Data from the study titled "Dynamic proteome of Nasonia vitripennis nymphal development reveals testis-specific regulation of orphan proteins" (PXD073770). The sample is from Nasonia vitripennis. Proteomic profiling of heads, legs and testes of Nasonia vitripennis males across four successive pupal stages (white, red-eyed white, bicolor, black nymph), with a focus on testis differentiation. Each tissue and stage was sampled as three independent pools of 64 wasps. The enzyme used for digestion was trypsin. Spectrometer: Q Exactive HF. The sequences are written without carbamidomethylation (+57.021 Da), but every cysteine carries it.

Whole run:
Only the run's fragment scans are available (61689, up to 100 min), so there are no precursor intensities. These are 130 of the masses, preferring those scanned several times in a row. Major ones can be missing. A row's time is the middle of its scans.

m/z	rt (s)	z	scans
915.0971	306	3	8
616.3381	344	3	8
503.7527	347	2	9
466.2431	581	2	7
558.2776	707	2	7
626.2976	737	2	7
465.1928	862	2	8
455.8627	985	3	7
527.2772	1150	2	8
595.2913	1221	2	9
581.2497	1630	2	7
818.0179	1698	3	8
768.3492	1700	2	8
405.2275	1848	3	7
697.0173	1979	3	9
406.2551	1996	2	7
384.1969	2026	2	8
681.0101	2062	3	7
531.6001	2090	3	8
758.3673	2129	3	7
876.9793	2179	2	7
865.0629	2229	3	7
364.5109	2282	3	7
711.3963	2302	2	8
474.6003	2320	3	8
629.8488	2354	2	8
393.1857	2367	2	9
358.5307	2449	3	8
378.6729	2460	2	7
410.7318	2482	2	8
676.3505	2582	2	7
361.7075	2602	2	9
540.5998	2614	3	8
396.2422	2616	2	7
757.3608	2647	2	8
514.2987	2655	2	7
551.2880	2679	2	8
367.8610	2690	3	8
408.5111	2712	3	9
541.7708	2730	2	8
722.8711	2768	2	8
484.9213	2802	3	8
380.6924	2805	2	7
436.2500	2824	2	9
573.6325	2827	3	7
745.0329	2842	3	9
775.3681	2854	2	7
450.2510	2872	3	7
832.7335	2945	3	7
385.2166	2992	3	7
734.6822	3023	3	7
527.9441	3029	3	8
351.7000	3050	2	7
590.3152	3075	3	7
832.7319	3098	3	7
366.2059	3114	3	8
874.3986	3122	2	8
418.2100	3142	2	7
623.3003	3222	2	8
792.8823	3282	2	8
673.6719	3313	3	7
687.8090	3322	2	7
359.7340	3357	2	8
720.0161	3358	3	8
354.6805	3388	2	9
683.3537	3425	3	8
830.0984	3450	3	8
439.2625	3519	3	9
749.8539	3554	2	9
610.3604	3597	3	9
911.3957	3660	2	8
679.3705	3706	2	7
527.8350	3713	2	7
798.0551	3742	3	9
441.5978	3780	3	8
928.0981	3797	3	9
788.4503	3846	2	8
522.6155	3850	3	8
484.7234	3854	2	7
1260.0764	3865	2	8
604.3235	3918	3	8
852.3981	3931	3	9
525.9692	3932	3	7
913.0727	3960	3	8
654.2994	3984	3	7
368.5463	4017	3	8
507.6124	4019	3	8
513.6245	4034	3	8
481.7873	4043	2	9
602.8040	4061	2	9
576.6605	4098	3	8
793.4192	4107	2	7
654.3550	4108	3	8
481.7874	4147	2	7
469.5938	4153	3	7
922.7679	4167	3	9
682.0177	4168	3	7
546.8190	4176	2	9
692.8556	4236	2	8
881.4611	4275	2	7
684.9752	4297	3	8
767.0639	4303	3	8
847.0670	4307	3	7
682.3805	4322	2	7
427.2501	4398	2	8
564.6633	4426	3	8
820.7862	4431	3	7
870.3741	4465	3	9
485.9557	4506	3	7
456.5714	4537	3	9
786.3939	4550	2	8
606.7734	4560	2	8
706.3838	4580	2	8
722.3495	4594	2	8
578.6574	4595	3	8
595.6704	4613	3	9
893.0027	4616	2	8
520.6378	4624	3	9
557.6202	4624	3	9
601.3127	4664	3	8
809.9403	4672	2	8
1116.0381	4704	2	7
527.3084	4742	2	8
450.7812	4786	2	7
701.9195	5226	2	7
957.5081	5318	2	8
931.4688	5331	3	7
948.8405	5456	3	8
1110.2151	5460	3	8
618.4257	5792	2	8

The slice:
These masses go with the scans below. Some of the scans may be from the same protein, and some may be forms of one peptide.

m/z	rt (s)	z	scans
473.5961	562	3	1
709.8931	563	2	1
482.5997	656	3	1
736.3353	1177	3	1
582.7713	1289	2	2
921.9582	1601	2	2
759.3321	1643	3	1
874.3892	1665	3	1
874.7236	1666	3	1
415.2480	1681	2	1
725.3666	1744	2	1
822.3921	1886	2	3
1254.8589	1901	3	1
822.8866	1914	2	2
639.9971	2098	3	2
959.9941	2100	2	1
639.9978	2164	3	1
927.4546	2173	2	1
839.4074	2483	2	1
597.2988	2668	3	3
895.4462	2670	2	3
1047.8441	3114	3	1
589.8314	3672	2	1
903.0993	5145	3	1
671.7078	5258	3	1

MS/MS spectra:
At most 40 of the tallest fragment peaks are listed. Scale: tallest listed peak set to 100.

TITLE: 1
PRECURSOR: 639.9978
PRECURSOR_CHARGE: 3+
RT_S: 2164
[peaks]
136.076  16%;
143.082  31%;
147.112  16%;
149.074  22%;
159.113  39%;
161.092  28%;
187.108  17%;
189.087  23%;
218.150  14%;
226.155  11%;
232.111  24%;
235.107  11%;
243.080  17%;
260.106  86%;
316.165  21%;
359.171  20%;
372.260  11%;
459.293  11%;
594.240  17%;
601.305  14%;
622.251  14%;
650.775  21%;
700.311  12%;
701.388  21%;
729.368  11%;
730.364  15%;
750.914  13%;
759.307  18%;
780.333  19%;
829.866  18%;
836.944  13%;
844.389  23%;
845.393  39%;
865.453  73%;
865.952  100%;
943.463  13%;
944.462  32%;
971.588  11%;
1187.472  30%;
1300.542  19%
Interpreted peaks: [(147.11, "y1"), (161.09, "a2"), (189.09, "b2"), (372.26, "y3"), (459.29, "y4"), (701.39, "y13++"), (750.91, "y14++"), (836.94, "y16++"), (865.45, "y17++"), (865.95, "y17++ isotope"), (971.59, "y9")]
Proposed peptides:
* STGGDVTDDVAKDVVSPKK | probable, 90%
Source protein: Uncharacterized protein (100116369, A0A7M7LLB1)
Likely interfering peptide: FSVVDQGNASPR, 2+, precursor 638.82. Ions: b2 235.11, y6 601.31, y7 729.37, y8 844.39, y9 943.46

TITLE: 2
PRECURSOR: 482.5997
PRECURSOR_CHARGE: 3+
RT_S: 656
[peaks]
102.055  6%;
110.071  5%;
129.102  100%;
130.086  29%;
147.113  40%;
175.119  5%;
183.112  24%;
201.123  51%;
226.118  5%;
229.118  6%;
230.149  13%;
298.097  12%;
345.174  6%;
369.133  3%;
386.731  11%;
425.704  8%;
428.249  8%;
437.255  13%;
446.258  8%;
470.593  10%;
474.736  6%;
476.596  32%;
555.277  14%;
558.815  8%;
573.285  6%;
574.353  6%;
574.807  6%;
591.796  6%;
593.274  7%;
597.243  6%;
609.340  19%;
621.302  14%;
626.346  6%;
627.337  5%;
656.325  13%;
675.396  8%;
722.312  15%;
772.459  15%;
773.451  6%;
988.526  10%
Interpreted peaks: [(102.06, "a1"), (129.10, "y1-H2O"), (130.09, "y1-NH3"), (147.11, "y1"), (201.12, "a2"), (229.12, "b2"), (230.15, "int. TK"), (345.17, "int. TKD"), (386.73, "y7++"), (428.25, "y4-H2O"), (437.26, "y8++"), (446.26, "y4"), (476.60, "parent-H2O+++"), (555.28, "b5-H2O"), (558.82, "y10++"), (573.29, "b5"), (574.35, "y5"), (591.80, "b11-H2O++"), (609.34, "y11++"), (626.35, "int. PTKEAV"), (656.33, "b6-H2O"), (675.40, "y6"), (772.46, "y7"), (988.53, "y9")]
Proposed peptides:
* EVTKDTPTKEAVK | confident, 99%
Source protein: Uncharacterized protein (100116369, A0A7M7LLB1)

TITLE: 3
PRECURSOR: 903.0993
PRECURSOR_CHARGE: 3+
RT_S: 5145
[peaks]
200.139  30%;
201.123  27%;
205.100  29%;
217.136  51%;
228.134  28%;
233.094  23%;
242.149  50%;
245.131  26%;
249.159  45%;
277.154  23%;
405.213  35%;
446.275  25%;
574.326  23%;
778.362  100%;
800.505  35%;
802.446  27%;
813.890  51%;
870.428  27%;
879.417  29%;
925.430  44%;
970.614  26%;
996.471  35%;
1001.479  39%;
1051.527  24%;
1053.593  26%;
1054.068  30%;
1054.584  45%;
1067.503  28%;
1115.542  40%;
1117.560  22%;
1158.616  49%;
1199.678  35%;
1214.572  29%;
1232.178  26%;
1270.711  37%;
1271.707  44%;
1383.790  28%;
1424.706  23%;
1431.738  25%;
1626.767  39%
Interpreted peaks: [(200.14, "a2"), (228.13, "b2"), (778.36, "y6"), (925.43, "y7"), (996.47, "y8"), (1067.50, "y9"), (1214.57, "y10"), (1424.71, "y12")]
Proposed peptides:
* NIGDQPNPTSSATPLFAAFPNMNRF | probable, 90%
Source protein: RRM domain-containing protein (A0A7M7LM41)

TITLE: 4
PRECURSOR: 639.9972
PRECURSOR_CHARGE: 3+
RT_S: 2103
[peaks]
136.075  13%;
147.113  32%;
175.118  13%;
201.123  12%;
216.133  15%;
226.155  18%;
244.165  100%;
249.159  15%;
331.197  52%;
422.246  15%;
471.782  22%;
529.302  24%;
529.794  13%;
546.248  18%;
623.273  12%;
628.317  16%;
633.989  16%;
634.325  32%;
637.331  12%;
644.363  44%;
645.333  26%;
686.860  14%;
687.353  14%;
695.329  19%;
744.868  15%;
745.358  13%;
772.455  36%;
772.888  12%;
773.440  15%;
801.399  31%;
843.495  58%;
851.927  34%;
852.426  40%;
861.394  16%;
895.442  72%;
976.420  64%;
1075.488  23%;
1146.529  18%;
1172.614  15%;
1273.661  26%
Interpreted peaks: [(147.11, "y1"), (201.12, "int. VT"), (216.13, "b2"), (226.16, "y2-H2O"), (244.17, "y2"), (331.20, "y3"), (422.25, "y8++"), (471.78, "y9++"), (529.30, "y10++"), (546.25, "b6"), (633.99, "parent-H2O+++"), (634.33, "parent-NH3+++"), (637.33, "y12++"), (644.36, "y6"), (686.86, "y13++"), (695.33, "b14++"), (744.87, "b15++"), (772.46, "y7"), (772.89, "y15++"), (801.40, "y16++"), (843.50, "y8"), (851.93, "y17++"), (852.43, "y17++ isotope"), (861.39, "b9"), (895.44, "y18++"), (976.42, "b10"), (1075.49, "b11"), (1146.53, "b12"), (1172.61, "y11"), (1273.66, "y12")]
Proposed peptides:
* KSTGGDVTDDVAKDVVSPK | confident, 99%
Source protein: Uncharacterized protein (100116369, A0A7M7LLB1)

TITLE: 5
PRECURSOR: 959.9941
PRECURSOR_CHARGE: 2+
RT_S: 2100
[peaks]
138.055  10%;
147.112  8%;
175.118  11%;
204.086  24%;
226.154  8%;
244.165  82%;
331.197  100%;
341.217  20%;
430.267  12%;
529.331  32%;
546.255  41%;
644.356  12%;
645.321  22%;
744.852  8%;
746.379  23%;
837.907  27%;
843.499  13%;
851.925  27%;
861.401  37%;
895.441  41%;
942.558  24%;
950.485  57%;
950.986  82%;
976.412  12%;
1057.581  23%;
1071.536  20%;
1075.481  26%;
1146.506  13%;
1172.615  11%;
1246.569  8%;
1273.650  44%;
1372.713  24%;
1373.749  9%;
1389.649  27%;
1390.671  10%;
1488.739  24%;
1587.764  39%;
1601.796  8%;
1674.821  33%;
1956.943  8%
Interpreted peaks: [(147.11, "y1"), (226.15, "y2-H2O"), (244.17, "y2"), (331.20, "y3"), (430.27, "y4"), (529.33, "y5"), (546.26, "b6"), (644.36, "y6"), (645.32, "b7"), (744.85, "b15++"), (746.38, "b8"), (837.91, "b17++"), (843.50, "y8"), (851.93, "y17++"), (861.40, "b9"), (895.44, "y18++"), (942.56, "y9"), (950.49, "parent-H2O++"), (950.99, "parent-NH3++"), (976.41, "b10"), (1057.58, "y10"), (1075.48, "b11"), (1146.51, "b12"), (1172.62, "y11"), (1273.65, "y12"), (1372.71, "y13"), (1389.65, "b14"), (1488.74, "b15"), (1587.76, "b16"), (1601.80, "y16"), (1674.82, "b17")]
Proposed peptides:
* KSTGGDVTDDVAKDVVSPK as its M+1 isotope | confident, 99%
Source protein: Uncharacterized protein (100116369, A0A7M7LLB1)

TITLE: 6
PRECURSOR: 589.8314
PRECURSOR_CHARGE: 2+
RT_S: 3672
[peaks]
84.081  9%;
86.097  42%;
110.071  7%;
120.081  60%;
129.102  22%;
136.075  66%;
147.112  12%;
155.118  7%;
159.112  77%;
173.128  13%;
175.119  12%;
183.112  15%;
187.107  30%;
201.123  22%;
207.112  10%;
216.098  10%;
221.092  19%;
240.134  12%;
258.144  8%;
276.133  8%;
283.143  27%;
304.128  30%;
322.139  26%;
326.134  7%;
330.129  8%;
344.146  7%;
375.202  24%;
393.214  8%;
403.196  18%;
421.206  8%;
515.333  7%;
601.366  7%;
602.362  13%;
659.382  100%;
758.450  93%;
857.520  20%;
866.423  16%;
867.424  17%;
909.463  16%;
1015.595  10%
Interpreted peaks: [(86.10, "imm L/I"), (136.08, "imm Y"), (173.13, "int. TV-CO"), (175.12, "y1"), (183.11, "int. TV-H2O"), (201.12, "int. TV"), (221.09, "b2"), (240.13, "int. GTV-H2O"), (258.14, "int. GTV"), (304.13, "b3-H2O"), (322.14, "b3"), (393.21, "a4"), (403.20, "b4-H2O"), (421.21, "b4"), (515.33, "y4"), (602.36, "y5"), (659.38, "y6"), (758.45, "y7"), (857.52, "y8"), (1015.60, "y10")]
Proposed peptides:
* YGTVVGSLLNR | confident, 99%
Source protein: RRM domain-containing protein (A0A7M7LM41)

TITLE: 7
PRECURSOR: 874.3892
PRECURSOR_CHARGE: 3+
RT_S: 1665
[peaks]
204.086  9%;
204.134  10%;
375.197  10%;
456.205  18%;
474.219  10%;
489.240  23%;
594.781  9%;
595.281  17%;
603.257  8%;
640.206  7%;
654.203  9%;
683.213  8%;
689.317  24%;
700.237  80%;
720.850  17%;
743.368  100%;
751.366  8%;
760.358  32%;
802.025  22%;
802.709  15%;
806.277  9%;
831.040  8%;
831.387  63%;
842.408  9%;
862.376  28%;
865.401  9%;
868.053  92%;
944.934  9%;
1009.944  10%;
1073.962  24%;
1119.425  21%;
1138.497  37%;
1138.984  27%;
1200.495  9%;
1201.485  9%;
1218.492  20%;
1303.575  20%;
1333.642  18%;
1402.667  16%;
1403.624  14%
Interpreted peaks: [(204.13, "y2"), (375.20, "y4"), (456.21, "b4-H2O"), (474.22, "b4"), (489.24, "y5"), (594.78, "y12++"), (595.28, "y12++ isotope"), (603.26, "b5"), (689.32, "y7"), (751.37, "y15++"), (760.36, "y8"), (802.03, "y22+++"), (831.04, "y23+++"), (831.39, "y9"), (868.05, "parent-H2O+++"), (944.93, "y18++"), (1073.96, "y20++"), (1119.43, "b9"), (1138.50, "y21++"), (1200.50, "b10-H2O"), (1201.49, "b10-NH3"), (1218.49, "b10"), (1303.58, "y13"), (1402.67, "y14")]
Proposed peptides:
* ESKEEEEEEVVDNDKAAAENGNGK as its M+1 isotope | confident, 99%
Source protein: Uncharacterized protein (100116369, A0A7M7LLB1)

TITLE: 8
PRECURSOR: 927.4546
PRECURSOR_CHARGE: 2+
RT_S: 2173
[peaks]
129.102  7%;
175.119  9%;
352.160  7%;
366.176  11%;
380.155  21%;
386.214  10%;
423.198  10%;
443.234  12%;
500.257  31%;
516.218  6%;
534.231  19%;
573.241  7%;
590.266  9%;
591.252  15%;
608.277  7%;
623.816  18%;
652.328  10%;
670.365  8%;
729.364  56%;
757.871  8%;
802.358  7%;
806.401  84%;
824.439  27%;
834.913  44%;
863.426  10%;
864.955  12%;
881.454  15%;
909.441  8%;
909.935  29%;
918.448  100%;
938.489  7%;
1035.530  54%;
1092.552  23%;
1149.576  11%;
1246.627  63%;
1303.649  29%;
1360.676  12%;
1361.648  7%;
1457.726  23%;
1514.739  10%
Interpreted peaks: [(175.12, "y1"), (366.18, "int. PGPGG"), (380.16, "b5-NH3"), (386.21, "y3"), (423.20, "int. PGGPGG"), (443.23, "y4"), (500.26, "y5"), (534.23, "b7-NH3"), (590.27, "b8-H2O"), (591.25, "b8-NH3"), (608.28, "b8"), (623.82, "y15++"), (652.33, "y16++"), (670.37, "y7"), (729.36, "y18++"), (757.87, "y19++"), (806.40, "y20++"), (824.44, "y9"), (834.91, "y21++"), (863.43, "y22++"), (881.45, "y10"), (918.45, "parent-H2O++"), (1035.53, "y12"), (1092.55, "y13"), (1149.58, "y14"), (1246.63, "y15"), (1303.65, "y16"), (1360.68, "y17"), (1457.73, "y18"), (1514.74, "y19")]
Proposed peptides:
* QGGPGPGGPGGPGGPGGLGGPNR | confident, 99%
Source protein: RRM domain-containing protein (A0A7M7LM41)

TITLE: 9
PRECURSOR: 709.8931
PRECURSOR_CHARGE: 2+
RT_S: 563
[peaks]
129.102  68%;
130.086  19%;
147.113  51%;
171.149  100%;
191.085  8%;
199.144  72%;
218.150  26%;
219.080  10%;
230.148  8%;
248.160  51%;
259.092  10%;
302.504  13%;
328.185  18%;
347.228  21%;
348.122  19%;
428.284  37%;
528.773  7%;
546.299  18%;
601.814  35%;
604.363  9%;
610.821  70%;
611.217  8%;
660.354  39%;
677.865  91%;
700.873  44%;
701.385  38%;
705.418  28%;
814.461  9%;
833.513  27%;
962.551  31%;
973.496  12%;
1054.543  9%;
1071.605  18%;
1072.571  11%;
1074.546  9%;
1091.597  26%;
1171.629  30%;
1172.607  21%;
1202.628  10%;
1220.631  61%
Interpreted peaks: [(129.10, "y1-H2O"), (130.09, "y1-NH3"), (147.11, "y1"), (171.15, "a2"), (199.14, "b2"), (230.15, "y2-H2O"), (248.16, "y2"), (259.09, "int. EE"), (328.19, "b3"), (347.23, "y3"), (546.30, "y9++"), (601.81, "y10-H2O++"), (604.36, "y5"), (610.82, "y10++"), (660.35, "y11++"), (700.87, "parent-H2O++"), (701.39, "parent-NH3++"), (705.42, "y6"), (833.51, "y7"), (962.55, "y8"), (1054.54, "b9-H2O"), (1091.60, "y9"), (1171.63, "b10"), (1202.63, "y10-H2O"), (1220.63, "y10")]
Proposed peptides:
* VVEEEKTKEVTK | confident, 99%
Source protein: Uncharacterized protein (100116369, A0A7M7LLB1)
Likely interfering peptide: M(+15.99)AEEKKEEPLAK, 2+, precursor 709.86. Ions: y2 218.15, b2 219.08, b3 348.12, y4 428.28, y7 814.46, y9 1071.61

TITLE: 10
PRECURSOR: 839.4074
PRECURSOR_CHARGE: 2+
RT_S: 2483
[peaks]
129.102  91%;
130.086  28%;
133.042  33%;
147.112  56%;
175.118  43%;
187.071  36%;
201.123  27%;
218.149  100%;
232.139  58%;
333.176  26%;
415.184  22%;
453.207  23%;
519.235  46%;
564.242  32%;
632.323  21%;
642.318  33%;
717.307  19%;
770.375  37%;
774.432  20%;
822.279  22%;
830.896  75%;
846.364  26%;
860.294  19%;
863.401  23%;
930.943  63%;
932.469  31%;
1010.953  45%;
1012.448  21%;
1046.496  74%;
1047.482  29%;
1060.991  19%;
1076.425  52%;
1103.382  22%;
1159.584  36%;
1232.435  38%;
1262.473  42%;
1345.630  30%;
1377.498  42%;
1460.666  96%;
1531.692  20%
Interpreted peaks: [(129.10, "y1-H2O"), (130.09, "y1-NH3"), (147.11, "y1"), (201.12, "y2-NH3"), (218.15, "y2"), (333.18, "y3"), (519.24, "y5"), (632.32, "y6"), (642.32, "b5"), (770.38, "b6"), (830.90, "parent-NH3++"), (1046.50, "b8"), (1159.58, "b9"), (1345.63, "b11"), (1460.67, "b12"), (1531.69, "b13")]
Proposed peptides:
* REEQVQFELGEDAK | confident, 99%
Source protein: RRM domain-containing protein (A0A7M7LM41)
Likely interfering peptide: ADIDGEDDEESYYR, 2+, precursor 838.83. Ions: y1 175.12, b2 187.07, b4 415.18, y6 846.36, y10 1262.47, y11 1377.50

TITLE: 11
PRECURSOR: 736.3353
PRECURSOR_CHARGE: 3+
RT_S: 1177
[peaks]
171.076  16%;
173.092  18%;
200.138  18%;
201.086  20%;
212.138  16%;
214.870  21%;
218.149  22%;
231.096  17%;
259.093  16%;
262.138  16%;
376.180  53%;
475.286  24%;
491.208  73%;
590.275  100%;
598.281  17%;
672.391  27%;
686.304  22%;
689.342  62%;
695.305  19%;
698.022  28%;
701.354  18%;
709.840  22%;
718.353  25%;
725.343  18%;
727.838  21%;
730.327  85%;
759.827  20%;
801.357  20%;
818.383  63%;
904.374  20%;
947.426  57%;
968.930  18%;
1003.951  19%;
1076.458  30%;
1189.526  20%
Interpreted peaks: [(173.09, "a2"), (200.14, "int. AK"), (201.09, "b2"), (231.10, "int. EE-CO"), (259.09, "int. EE"), (262.14, "y2"), (376.18, "y3"), (491.21, "y4"), (590.28, "y5"), (598.28, "b6-H2O"), (689.34, "y6"), (695.31, "b12++"), (730.33, "parent-H2O+++"), (759.83, "b13++"), (801.36, "y7-NH3"), (818.38, "y7"), (904.37, "y15++"), (947.43, "y8"), (1003.95, "y17++"), (1076.46, "y9")]
Proposed peptides:
* EAAKESKEEEEEEVVDNDK | confident, 99%
Source protein: Uncharacterized protein (100116369, A0A7M7LLB1)

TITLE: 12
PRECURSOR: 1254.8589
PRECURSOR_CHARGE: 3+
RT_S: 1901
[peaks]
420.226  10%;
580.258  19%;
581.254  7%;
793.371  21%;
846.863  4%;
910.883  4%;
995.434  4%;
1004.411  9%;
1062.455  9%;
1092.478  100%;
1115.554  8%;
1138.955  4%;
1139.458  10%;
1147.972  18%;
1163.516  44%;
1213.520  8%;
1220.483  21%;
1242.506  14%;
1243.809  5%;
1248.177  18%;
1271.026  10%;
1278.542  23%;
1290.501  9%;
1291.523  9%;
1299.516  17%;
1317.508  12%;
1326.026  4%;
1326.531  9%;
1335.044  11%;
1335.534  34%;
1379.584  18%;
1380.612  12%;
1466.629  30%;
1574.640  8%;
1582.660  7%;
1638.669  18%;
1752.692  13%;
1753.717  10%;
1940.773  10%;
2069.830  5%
Interpreted peaks: [(420.23, "y3"), (580.26, "y4"), (793.37, "y6"), (910.88, "b16++"), (995.43, "y8"), (1004.41, "b9"), (1092.48, "y9"), (1138.96, "b21-H2O++"), (1139.46, "b21-NH3++"), (1147.97, "b21++"), (1163.52, "y10"), (1213.52, "y22++"), (1220.48, "b11"), (1248.18, "parent-H2O+++"), (1271.03, "y23++"), (1278.54, "y11"), (1290.50, "b24-H2O++"), (1299.52, "b24++"), (1317.51, "b12-H2O"), (1326.03, "b25-H2O++"), (1326.53, "b25-NH3++"), (1335.04, "b25++"), (1335.53, "b12"), (1379.58, "y12"), (1466.63, "y13"), (1574.64, "b14-H2O"), (1582.66, "b30-NH3++"), (1638.67, "y15"), (1752.69, "y16"), (1940.77, "y18"), (2069.83, "y19")]
Proposed peptides:
* ENGSTEEKETDDKEVESTNGDSTDAPSDNVCCIK as its M+2 isotope | probable, 90%
Source protein: Uncharacterized protein (100116369, A0A7M7LLB1)

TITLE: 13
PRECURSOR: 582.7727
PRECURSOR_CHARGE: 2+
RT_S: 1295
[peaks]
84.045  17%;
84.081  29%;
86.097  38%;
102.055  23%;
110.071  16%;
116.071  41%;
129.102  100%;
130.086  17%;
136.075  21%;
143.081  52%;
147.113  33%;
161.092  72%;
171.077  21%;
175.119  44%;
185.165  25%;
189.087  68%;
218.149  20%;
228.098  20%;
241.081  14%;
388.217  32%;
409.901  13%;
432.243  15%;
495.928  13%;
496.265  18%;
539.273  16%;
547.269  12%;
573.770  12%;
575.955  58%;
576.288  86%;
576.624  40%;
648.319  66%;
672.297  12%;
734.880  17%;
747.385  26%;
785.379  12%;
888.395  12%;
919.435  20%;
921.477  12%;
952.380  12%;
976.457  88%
Compared with scan 1, this peptide measures about 753.44 Da lighter. Recurring here: scan 1's b2 and y1. Moved by the same mass: scan 1's y9 to 218.15 (y2 here).
Interpreted peaks: [(84.08, "imm K-NH3"), (129.10, "y1-H2O"), (130.09, "y1-NH3"), (147.11, "y1"), (161.09, "a2"), (171.08, "b2-H2O"), (189.09, "b2"), (218.15, "y2"), (228.10, "b3-H2O"), (432.24, "y4"), (547.27, "y5"), (573.77, "parent-H2O++"), (648.32, "y6"), (747.39, "y7"), (919.44, "y9"), (976.46, "y10")]
Proposed peptides:
* STGGDVTDDVAK | confident, 99%
Source protein: Uncharacterized protein (100116369, A0A7M7LLB1)

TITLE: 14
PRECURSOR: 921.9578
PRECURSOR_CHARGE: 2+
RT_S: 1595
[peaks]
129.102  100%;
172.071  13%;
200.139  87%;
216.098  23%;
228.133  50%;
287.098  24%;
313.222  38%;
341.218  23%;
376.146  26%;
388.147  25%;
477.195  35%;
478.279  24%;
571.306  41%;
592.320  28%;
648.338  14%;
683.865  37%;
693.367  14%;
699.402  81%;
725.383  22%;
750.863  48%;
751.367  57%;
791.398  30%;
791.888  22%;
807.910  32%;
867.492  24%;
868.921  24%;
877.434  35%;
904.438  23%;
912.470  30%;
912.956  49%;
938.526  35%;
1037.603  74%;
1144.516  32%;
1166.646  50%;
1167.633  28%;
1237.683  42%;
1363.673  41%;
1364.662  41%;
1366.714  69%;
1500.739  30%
Interpreted peaks: [(172.07, "int. NG"), (200.14, "b2"), (216.10, "int. TN"), (287.10, "int. NGD"), (313.22, "b3"), (376.15, "y4"), (388.15, "int. TNGD"), (477.20, "y5"), (571.31, "b5"), (683.87, "b13++"), (699.40, "b6"), (725.38, "b14-H2O++"), (791.40, "b15++"), (867.49, "b8"), (868.92, "b17-NH3++"), (877.43, "b17++"), (912.96, "parent-H2O++"), (938.53, "b9"), (1037.60, "b10"), (1144.52, "y12"), (1166.65, "b11"), (1237.68, "b12"), (1366.71, "b13")]
Proposed peptides:
* AKIEEKPAAVEAETNGDA | confident, 99%
Source protein: Uncharacterized protein (100116369, A0A7M7LLB1)

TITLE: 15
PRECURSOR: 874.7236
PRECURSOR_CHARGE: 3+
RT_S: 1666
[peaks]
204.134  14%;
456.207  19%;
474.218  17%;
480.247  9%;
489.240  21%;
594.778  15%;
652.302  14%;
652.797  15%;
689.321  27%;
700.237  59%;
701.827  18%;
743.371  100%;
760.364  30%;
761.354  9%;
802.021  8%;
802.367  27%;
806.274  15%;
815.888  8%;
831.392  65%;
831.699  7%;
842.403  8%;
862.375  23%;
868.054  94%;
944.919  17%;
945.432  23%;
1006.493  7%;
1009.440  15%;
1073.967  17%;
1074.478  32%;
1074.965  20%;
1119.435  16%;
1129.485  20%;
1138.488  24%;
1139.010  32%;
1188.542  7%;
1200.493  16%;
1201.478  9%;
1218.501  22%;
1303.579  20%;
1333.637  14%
Interpreted peaks: [(204.13, "y2"), (456.21, "b4-H2O"), (474.22, "b4"), (480.25, "y10++"), (489.24, "y5"), (594.78, "y12++"), (652.30, "y13++"), (652.80, "y13++ isotope"), (689.32, "y7"), (701.83, "y14++"), (760.36, "y8"), (815.89, "y16++"), (831.39, "y9"), (868.05, "parent-H2O+++"), (944.92, "y18++"), (1009.44, "y19++"), (1073.97, "y20++"), (1074.48, "y20++ isotope"), (1119.44, "b9"), (1129.49, "y21-H2O++"), (1138.49, "y21++"), (1188.54, "y12"), (1200.49, "b10-H2O"), (1201.48, "b10-NH3"), (1218.50, "b10"), (1303.58, "y13")]
Proposed peptides:
* ESKEEEEEEVVDNDKAAAENGNGK as its M+2 isotope | confident, 99%
Source protein: Uncharacterized protein (100116369, A0A7M7LLB1)

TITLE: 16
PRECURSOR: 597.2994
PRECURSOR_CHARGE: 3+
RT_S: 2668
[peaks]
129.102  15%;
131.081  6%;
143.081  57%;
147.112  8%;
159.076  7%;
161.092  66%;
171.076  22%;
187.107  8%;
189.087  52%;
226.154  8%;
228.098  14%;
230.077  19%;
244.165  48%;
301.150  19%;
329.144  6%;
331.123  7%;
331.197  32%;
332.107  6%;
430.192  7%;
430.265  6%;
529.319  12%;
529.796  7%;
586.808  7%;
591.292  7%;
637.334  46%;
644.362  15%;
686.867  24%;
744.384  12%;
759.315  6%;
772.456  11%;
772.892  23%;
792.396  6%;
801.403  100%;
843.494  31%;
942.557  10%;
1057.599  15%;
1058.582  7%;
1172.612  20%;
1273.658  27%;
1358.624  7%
Relative to scan 4, the neutral mass is about 128.09 Da lighter. The peaks in common include scan 4's y7, y8, y11, y12, y12++, y13++, y15++ and y16++.
Interpreted peaks: [(129.10, "y1-H2O"), (131.08, "int. TG-CO"), (147.11, "y1"), (159.08, "int. TG"), (161.09, "a2"), (171.08, "b2-H2O"), (187.11, "int. VS"), (189.09, "b2"), (226.15, "y2-H2O"), (228.10, "b3-H2O"), (230.08, "int. GGD"), (244.17, "y2"), (329.14, "int. GGDV"), (331.12, "int. TGGD"), (331.20, "y3"), (332.11, "int. TDD"), (430.27, "y4"), (586.81, "y11++"), (591.29, "parent-H2O+++"), (637.33, "y12++"), (644.36, "y6"), (686.87, "y13++"), (744.38, "y14++"), (772.46, "y7"), (772.89, "y15++"), (792.40, "y16-H2O++"), (801.40, "y16++"), (843.49, "y8"), (942.56, "y9"), (1172.61, "y11"), (1273.66, "y12")]
Proposed peptides:
* STGGDVTDDVAKDVVSPK | confident, 99%
Source protein: Uncharacterized protein (100116369, A0A7M7LLB1)

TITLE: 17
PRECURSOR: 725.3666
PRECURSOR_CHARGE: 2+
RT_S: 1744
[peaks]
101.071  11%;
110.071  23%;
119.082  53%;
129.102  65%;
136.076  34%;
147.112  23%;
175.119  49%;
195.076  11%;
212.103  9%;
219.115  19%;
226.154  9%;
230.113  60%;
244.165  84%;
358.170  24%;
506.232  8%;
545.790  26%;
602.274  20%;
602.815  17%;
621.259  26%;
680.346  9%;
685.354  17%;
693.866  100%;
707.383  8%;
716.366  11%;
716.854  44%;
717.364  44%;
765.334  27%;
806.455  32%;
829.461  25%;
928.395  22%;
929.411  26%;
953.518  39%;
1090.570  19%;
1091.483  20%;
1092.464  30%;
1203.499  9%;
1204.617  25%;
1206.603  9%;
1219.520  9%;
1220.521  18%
Interpreted peaks: [(175.12, "y1"), (506.23, "b4"), (621.26, "b5"), (716.37, "parent-H2O++"), (716.85, "parent-NH3++"), (829.46, "y8"), (1206.60, "y11")]
Proposed peptides:
* SRFDDFKGPGPAR | probable, 90%
Source protein: RRM domain-containing protein (A0A7M7LM41)

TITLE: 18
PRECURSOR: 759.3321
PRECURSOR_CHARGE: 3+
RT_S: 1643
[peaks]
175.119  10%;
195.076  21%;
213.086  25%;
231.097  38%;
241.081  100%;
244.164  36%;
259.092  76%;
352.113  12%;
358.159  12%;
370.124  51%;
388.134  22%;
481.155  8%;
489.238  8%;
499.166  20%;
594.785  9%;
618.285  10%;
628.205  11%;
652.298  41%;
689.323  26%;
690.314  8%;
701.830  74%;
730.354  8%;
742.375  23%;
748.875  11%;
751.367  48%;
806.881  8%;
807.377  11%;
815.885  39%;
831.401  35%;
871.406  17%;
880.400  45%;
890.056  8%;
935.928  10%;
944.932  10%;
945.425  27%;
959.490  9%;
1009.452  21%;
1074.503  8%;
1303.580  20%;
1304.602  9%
Interpreted peaks: [(231.10, "a2"), (241.08, "b2-H2O"), (259.09, "b2"), (358.16, "int. EEV"), (370.12, "b3-H2O"), (388.13, "b3"), (489.24, "y5"), (499.17, "b4-H2O"), (594.79, "y12++"), (618.29, "y6"), (628.21, "b5-H2O"), (652.30, "y13++"), (689.32, "y7"), (701.83, "y14++"), (751.37, "y15++"), (806.88, "y16-H2O++"), (807.38, "y16-NH3++"), (815.89, "y16++"), (831.40, "y9"), (871.41, "y17-H2O++"), (880.40, "y17++"), (935.93, "y18-H2O++"), (944.93, "y18++"), (959.49, "y10"), (1009.45, "y19++"), (1074.50, "y11"), (1303.58, "y13")]
Proposed peptides:
* EEEEEEVVDNDKAAAENGNGK | confident, 99%
Source protein: Uncharacterized protein (100116369, A0A7M7LLB1)

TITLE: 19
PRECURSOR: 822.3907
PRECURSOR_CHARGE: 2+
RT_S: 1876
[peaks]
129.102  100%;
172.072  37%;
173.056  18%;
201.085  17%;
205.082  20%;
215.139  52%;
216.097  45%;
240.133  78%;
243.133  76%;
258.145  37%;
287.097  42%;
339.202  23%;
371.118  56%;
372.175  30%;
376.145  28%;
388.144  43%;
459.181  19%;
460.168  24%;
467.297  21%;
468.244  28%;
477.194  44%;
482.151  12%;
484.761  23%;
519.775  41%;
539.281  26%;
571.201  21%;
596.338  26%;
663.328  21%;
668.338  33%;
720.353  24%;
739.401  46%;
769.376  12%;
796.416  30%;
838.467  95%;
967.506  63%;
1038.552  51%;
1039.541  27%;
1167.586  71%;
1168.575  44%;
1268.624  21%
Relative to scan 14, this peptide measures about 199.13 Da lighter. Shared peaks include scan 14's y4 and y5. Shifted by that mass: scan 14's b5 to 372.18 (b3 here), b9 to 739.40 (b7 here), b10 to 838.47 (b8 here), b11 to 967.51 (b9 here), b12 to 1038.55 (b10 here).
Interpreted peaks: [(172.07, "int. NG"), (173.06, "int. GD"), (201.09, "int. EA"), (205.08, "y2"), (215.14, "a2"), (216.10, "int. TN"), (240.13, "int. PAA"), (243.13, "b2"), (258.15, "int. EK"), (287.10, "int. NGD"), (339.20, "int. PAAV"), (372.18, "b3"), (376.15, "y4"), (388.14, "int. TNGD"), (459.18, "y5-H2O"), (460.17, "y5-NH3"), (468.24, "int. PAAVE"), (477.19, "y5"), (519.78, "b10++"), (539.28, "int. PAAVEA"), (720.35, "b14++"), (739.40, "b7"), (838.47, "b8"), (967.51, "b9"), (1038.55, "b10"), (1167.59, "b11"), (1268.62, "b12")]
Proposed peptides:
* IEEKPAAVEAETNGDA | confident, 99%
Source protein: Uncharacterized protein (100116369, A0A7M7LLB1)

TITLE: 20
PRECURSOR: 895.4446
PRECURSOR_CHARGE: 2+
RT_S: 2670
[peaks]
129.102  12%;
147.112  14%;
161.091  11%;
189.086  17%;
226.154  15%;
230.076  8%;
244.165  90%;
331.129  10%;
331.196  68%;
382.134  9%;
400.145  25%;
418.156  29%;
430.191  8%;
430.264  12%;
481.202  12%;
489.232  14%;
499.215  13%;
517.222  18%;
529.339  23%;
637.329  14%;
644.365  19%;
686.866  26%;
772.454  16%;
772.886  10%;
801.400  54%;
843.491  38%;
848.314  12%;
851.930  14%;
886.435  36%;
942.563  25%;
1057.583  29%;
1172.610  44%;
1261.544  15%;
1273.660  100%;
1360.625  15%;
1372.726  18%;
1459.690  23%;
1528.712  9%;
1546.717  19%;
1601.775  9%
The same neutral mass as scan 16, in a different charge state and at about the same time. Recurring here: that scan's y8, y9, y11, y12, y12++, y13++, y15++ and y16++.
Interpreted peaks: [(129.10, "y1-H2O"), (147.11, "y1"), (161.09, "a2"), (189.09, "b2"), (226.15, "y2-H2O"), (230.08, "int. GGD"), (244.17, "y2"), (331.20, "y3"), (400.15, "b5-H2O"), (418.16, "b5"), (430.26, "y4"), (489.23, "a6"), (499.22, "b6-H2O"), (517.22, "b6"), (529.34, "y5"), (637.33, "y12++"), (644.37, "y6"), (686.87, "y13++"), (772.45, "y7"), (772.89, "y15++"), (801.40, "y16++"), (843.49, "y8"), (848.31, "b9"), (851.93, "y17++"), (886.44, "parent-H2O++"), (942.56, "y9"), (1057.58, "y10"), (1172.61, "y11"), (1261.54, "b13"), (1273.66, "y12"), (1360.63, "b14"), (1372.73, "y13"), (1459.69, "b15"), (1528.71, "b16-H2O"), (1546.72, "b16")]
Proposed peptides:
* STGGDVTDDVAKDVVSPK | confident, 99%
Source protein: Uncharacterized protein (100116369, A0A7M7LLB1)

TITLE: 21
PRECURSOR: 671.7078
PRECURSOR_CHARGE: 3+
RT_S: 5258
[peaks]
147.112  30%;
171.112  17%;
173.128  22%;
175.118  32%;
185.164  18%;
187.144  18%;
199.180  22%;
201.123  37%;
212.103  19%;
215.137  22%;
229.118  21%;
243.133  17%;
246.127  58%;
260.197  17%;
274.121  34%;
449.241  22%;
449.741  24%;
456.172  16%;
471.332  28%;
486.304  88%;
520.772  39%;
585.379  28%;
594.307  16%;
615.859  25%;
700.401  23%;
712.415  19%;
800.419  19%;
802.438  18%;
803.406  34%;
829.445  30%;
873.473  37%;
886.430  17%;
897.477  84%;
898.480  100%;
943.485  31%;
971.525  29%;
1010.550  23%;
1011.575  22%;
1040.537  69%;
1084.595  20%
Interpreted peaks: [(171.11, "b2"), (175.12, "y1"), (456.17, "int. PNED"), (486.30, "y4"), (520.77, "y9++"), (585.38, "y5"), (594.31, "y10++"), (700.40, "y6"), (712.42, "b7"), (829.45, "y7"), (943.49, "y8"), (1040.54, "y9")]
Proposed peptides:
* LGLTVDLLFPNEDVPLTR as its M+1 isotope | confident, 99%
Source protein: RRM domain-containing protein (A0A7M7LM41)

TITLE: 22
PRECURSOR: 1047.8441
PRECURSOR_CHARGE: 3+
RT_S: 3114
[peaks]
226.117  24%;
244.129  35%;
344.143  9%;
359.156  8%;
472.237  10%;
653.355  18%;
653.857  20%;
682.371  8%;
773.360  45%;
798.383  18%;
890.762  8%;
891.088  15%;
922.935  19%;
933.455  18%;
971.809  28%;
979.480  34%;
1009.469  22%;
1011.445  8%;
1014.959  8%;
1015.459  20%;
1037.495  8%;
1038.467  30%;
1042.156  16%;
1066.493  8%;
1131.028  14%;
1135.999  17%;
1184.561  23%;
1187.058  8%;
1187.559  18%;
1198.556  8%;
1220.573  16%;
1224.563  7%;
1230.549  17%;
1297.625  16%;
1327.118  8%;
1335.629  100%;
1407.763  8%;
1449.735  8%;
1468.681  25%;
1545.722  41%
Interpreted peaks: [(244.13, "int. DK"), (344.14, "b3"), (359.16, "int. DDK"), (472.24, "b4"), (682.37, "b6"), (773.36, "y21++"), (798.38, "y10"), (922.94, "y24++"), (933.46, "y32+++"), (979.48, "y25++"), (1009.47, "y13"), (1042.16, "parent-NH3+++"), (1066.49, "y14"), (1184.56, "b10"), (1187.06, "y28++"), (1187.56, "y28++ isotope"), (1220.57, "y16"), (1230.55, "y29++"), (1297.63, "b11"), (1327.12, "y31-NH3++"), (1335.63, "y31++"), (1468.68, "b13"), (1545.72, "y21")]
Proposed peptides:
* LDDKPLSNWDLGNKPGGGGPGGPGGPGGSGGPGGR | probable, 90%
Source protein: RRM domain-containing protein (A0A7M7LM41)

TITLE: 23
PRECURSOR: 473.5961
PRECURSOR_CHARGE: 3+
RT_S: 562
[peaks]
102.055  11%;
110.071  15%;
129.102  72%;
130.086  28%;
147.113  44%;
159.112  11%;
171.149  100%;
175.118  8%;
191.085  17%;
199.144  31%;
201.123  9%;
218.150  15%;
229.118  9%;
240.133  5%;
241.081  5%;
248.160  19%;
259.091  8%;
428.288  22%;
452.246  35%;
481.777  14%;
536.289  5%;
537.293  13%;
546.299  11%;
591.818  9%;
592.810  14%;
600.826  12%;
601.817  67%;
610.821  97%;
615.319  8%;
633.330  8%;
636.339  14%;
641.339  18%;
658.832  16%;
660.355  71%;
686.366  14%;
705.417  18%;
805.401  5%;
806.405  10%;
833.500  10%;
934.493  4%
The same neutral mass as scan 9, in a different charge state and at about the same time. Shared peaks include that scan's b2, y1, y2, y6, y7, y9++, y10++ and y11++.
Interpreted peaks: [(102.06, "imm E"), (129.10, "y1-H2O"), (130.09, "y1-NH3"), (147.11, "y1"), (171.15, "a2"), (199.14, "b2"), (201.12, "int. VT"), (229.12, "int. VE"), (241.08, "int. EE-H2O"), (248.16, "y2"), (259.09, "int. EE"), (481.78, "y8++"), (537.29, "y9-H2O++"), (546.30, "y9++"), (601.82, "y10-H2O++"), (610.82, "y10++"), (660.36, "y11++"), (705.42, "y6"), (833.50, "y7")]
Proposed peptides:
* VVEEEKTKEVTK | confident, 99%
Source protein: Uncharacterized protein (100116369, A0A7M7LLB1)

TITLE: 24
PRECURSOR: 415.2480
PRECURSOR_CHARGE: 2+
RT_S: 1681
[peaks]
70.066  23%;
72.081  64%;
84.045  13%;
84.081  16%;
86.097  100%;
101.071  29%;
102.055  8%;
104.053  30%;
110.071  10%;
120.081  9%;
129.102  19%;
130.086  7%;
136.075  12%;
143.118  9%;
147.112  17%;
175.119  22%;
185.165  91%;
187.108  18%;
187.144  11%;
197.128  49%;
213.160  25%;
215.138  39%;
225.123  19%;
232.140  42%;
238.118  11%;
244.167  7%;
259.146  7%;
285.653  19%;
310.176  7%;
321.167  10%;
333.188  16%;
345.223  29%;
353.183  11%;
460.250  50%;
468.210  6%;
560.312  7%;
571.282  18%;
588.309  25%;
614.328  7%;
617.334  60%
Interpreted peaks: [(72.08, "imm V"), (86.10, "imm L/I"), (175.12, "y1"), (185.17, "a2"), (213.16, "b2"), (333.19, "y3"), (560.31, "y5"), (617.33, "y6")]
Proposed peptides:
* VLGNIASR | confident, 99%
Source protein: RRM domain-containing protein (A0A7M7LM41)

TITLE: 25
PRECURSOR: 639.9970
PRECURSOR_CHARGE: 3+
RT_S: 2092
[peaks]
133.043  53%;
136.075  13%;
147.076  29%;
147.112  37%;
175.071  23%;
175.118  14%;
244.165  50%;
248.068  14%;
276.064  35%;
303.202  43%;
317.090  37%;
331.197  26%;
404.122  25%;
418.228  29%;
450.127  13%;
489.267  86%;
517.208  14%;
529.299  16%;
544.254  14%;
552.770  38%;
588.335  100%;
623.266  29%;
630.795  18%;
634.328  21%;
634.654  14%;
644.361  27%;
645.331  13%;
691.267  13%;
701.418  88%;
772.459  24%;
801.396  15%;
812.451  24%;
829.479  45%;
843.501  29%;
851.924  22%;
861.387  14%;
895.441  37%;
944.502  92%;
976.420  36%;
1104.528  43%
Same precursor as scan 4 and at about the same time. Recurring here: scan 4's y3, y6, y7, y8, y10++, y16++, y17++ and y18++.
Interpreted peaks: [(147.11, "y1"), (244.17, "y2"), (331.20, "y3"), (529.30, "y10++"), (634.33, "parent-NH3+++"), (644.36, "y6"), (645.33, "b7"), (772.46, "y7"), (801.40, "y16++"), (843.50, "y8"), (851.92, "y17++"), (861.39, "b9"), (895.44, "y18++"), (976.42, "b10")]
Proposed peptides:
* KSTGGDVTDDVAKDVVSPK | confident, 99%
Source protein: Uncharacterized protein (100116369, A0A7M7LLB1)

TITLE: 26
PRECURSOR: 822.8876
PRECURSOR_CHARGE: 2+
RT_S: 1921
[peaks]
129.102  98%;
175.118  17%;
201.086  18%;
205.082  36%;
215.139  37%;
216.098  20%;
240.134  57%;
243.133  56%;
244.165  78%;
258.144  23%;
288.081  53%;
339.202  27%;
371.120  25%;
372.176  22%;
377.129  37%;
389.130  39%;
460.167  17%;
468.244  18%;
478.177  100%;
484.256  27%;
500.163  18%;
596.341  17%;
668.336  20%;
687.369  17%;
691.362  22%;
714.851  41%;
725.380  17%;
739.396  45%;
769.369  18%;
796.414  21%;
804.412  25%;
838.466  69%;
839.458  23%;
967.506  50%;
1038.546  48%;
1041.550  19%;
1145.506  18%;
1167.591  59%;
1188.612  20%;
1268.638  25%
Compared with scan 19, this peptide measures about 0.99 Da heavier. Shared peaks include scan 19's b3, b7, b8, b9, b10, b11, b12 and y2. Moved by the same mass: scan 19's y4 to 377.13, y5 to 478.18.
Interpreted peaks: [(201.09, "int. EA"), (205.08, "y2"), (215.14, "a2"), (240.13, "int. PAA"), (243.13, "b2"), (258.14, "int. EK"), (288.08, "int. N(+0.98)GD"), (339.20, "int. PAAV"), (372.18, "b3"), (377.13, "y4"), (389.13, "int. TN(+0.98)GD"), (460.17, "y5-H2O"), (468.24, "int. PAAVE"), (478.18, "y5"), (484.26, "b9++"), (739.40, "b7"), (838.47, "b8"), (967.51, "b9"), (1038.55, "b10"), (1167.59, "b11"), (1268.64, "b12")]
Proposed peptides:
* IEEKPAAVEAETN(+0.98)GDA | probable, 95%
Source protein: Uncharacterized protein (100116369, A0A7M7LLB1)

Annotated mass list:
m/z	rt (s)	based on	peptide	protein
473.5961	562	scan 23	VVEEEKTKEVTK	Uncharacterized protein (A0A7M7LLB1)
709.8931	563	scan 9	VVEEEKTKEVTK	Uncharacterized protein (A0A7M7LLB1)
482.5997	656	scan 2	EVTKDTPTKEAVK	Uncharacterized protein (A0A7M7LLB1)
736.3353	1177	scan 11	EAAKESKEEEEEEVVDNDK	Uncharacterized protein (A0A7M7LLB1)
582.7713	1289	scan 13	STGGDVTDDVAK	Uncharacterized protein (A0A7M7LLB1)
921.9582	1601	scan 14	AKIEEKPAAVEAETNGDA	Uncharacterized protein (A0A7M7LLB1)
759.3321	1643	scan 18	EEEEEEVVDNDKAAAENGNGK	Uncharacterized protein (A0A7M7LLB1)
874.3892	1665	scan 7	ESKEEEEEEVVDNDKAAAENGNGK as its M+1 isotope	Uncharacterized protein (A0A7M7LLB1)
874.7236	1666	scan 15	ESKEEEEEEVVDNDKAAAENGNGK as its M+2 isotope	Uncharacterized protein (A0A7M7LLB1)
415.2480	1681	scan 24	VLGNIASR	RRM domain-containing protein (A0A7M7LM41)
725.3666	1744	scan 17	SRFDDFKGPGPAR	RRM domain-containing protein (A0A7M7LM41)
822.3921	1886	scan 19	IEEKPAAVEAETNGDA	Uncharacterized protein (A0A7M7LLB1)
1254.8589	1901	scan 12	ENGSTEEKETDDKEVESTNGDSTDAPSDNVCCIK as its M+2 isotope	Uncharacterized protein (A0A7M7LLB1)
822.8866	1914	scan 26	IEEKPAAVEAETN(+0.98)GDA	Uncharacterized protein (A0A7M7LLB1)
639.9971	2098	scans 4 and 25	KSTGGDVTDDVAKDVVSPK	Uncharacterized protein (A0A7M7LLB1)
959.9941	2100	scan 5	KSTGGDVTDDVAKDVVSPK as its M+1 isotope	Uncharacterized protein (A0A7M7LLB1)
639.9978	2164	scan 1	STGGDVTDDVAKDVVSPKK	Uncharacterized protein (A0A7M7LLB1)
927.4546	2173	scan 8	QGGPGPGGPGGPGGPGGLGGPNR	RRM domain-containing protein (A0A7M7LM41)
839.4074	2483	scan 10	REEQVQFELGEDAK	RRM domain-containing protein (A0A7M7LM41)
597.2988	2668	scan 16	STGGDVTDDVAKDVVSPK	Uncharacterized protein (A0A7M7LLB1)
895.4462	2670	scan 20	STGGDVTDDVAKDVVSPK	Uncharacterized protein (A0A7M7LLB1)
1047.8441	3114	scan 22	LDDKPLSNWDLGNKPGGGGPGGPGGPGGSGGPGGR	RRM domain-containing protein (A0A7M7LM41)
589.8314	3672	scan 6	YGTVVGSLLNR	RRM domain-containing protein (A0A7M7LM41)
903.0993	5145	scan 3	NIGDQPNPTSSATPLFAAFPNMNRF	RRM domain-containing protein (A0A7M7LM41)
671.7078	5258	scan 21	LGLTVDLLFPNEDVPLTR as its M+1 isotope	RRM domain-containing protein (A0A7M7LM41)

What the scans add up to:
- Scans 1, 2, 4, 5, 7, 9, 11, 12, 13, 14, 15, 16, 18, 19, 20, 23, 25 and 26: 12 peptides of Uncharacterized protein (100116369, A0A7M7LLB1). These scans cover residues 19-39, 43-70, 74-107 and 109-146 of its 146 residues.
- Scans 3, 6, 8, 10, 17, 21, 22 and 24: 8 peptides of RRM domain-containing protein (A0A7M7LM41). These scans cover residues 40-50, 182-204, 414-448, 464-476, 524-549, 649-662 and 757-781 of its 781 residues.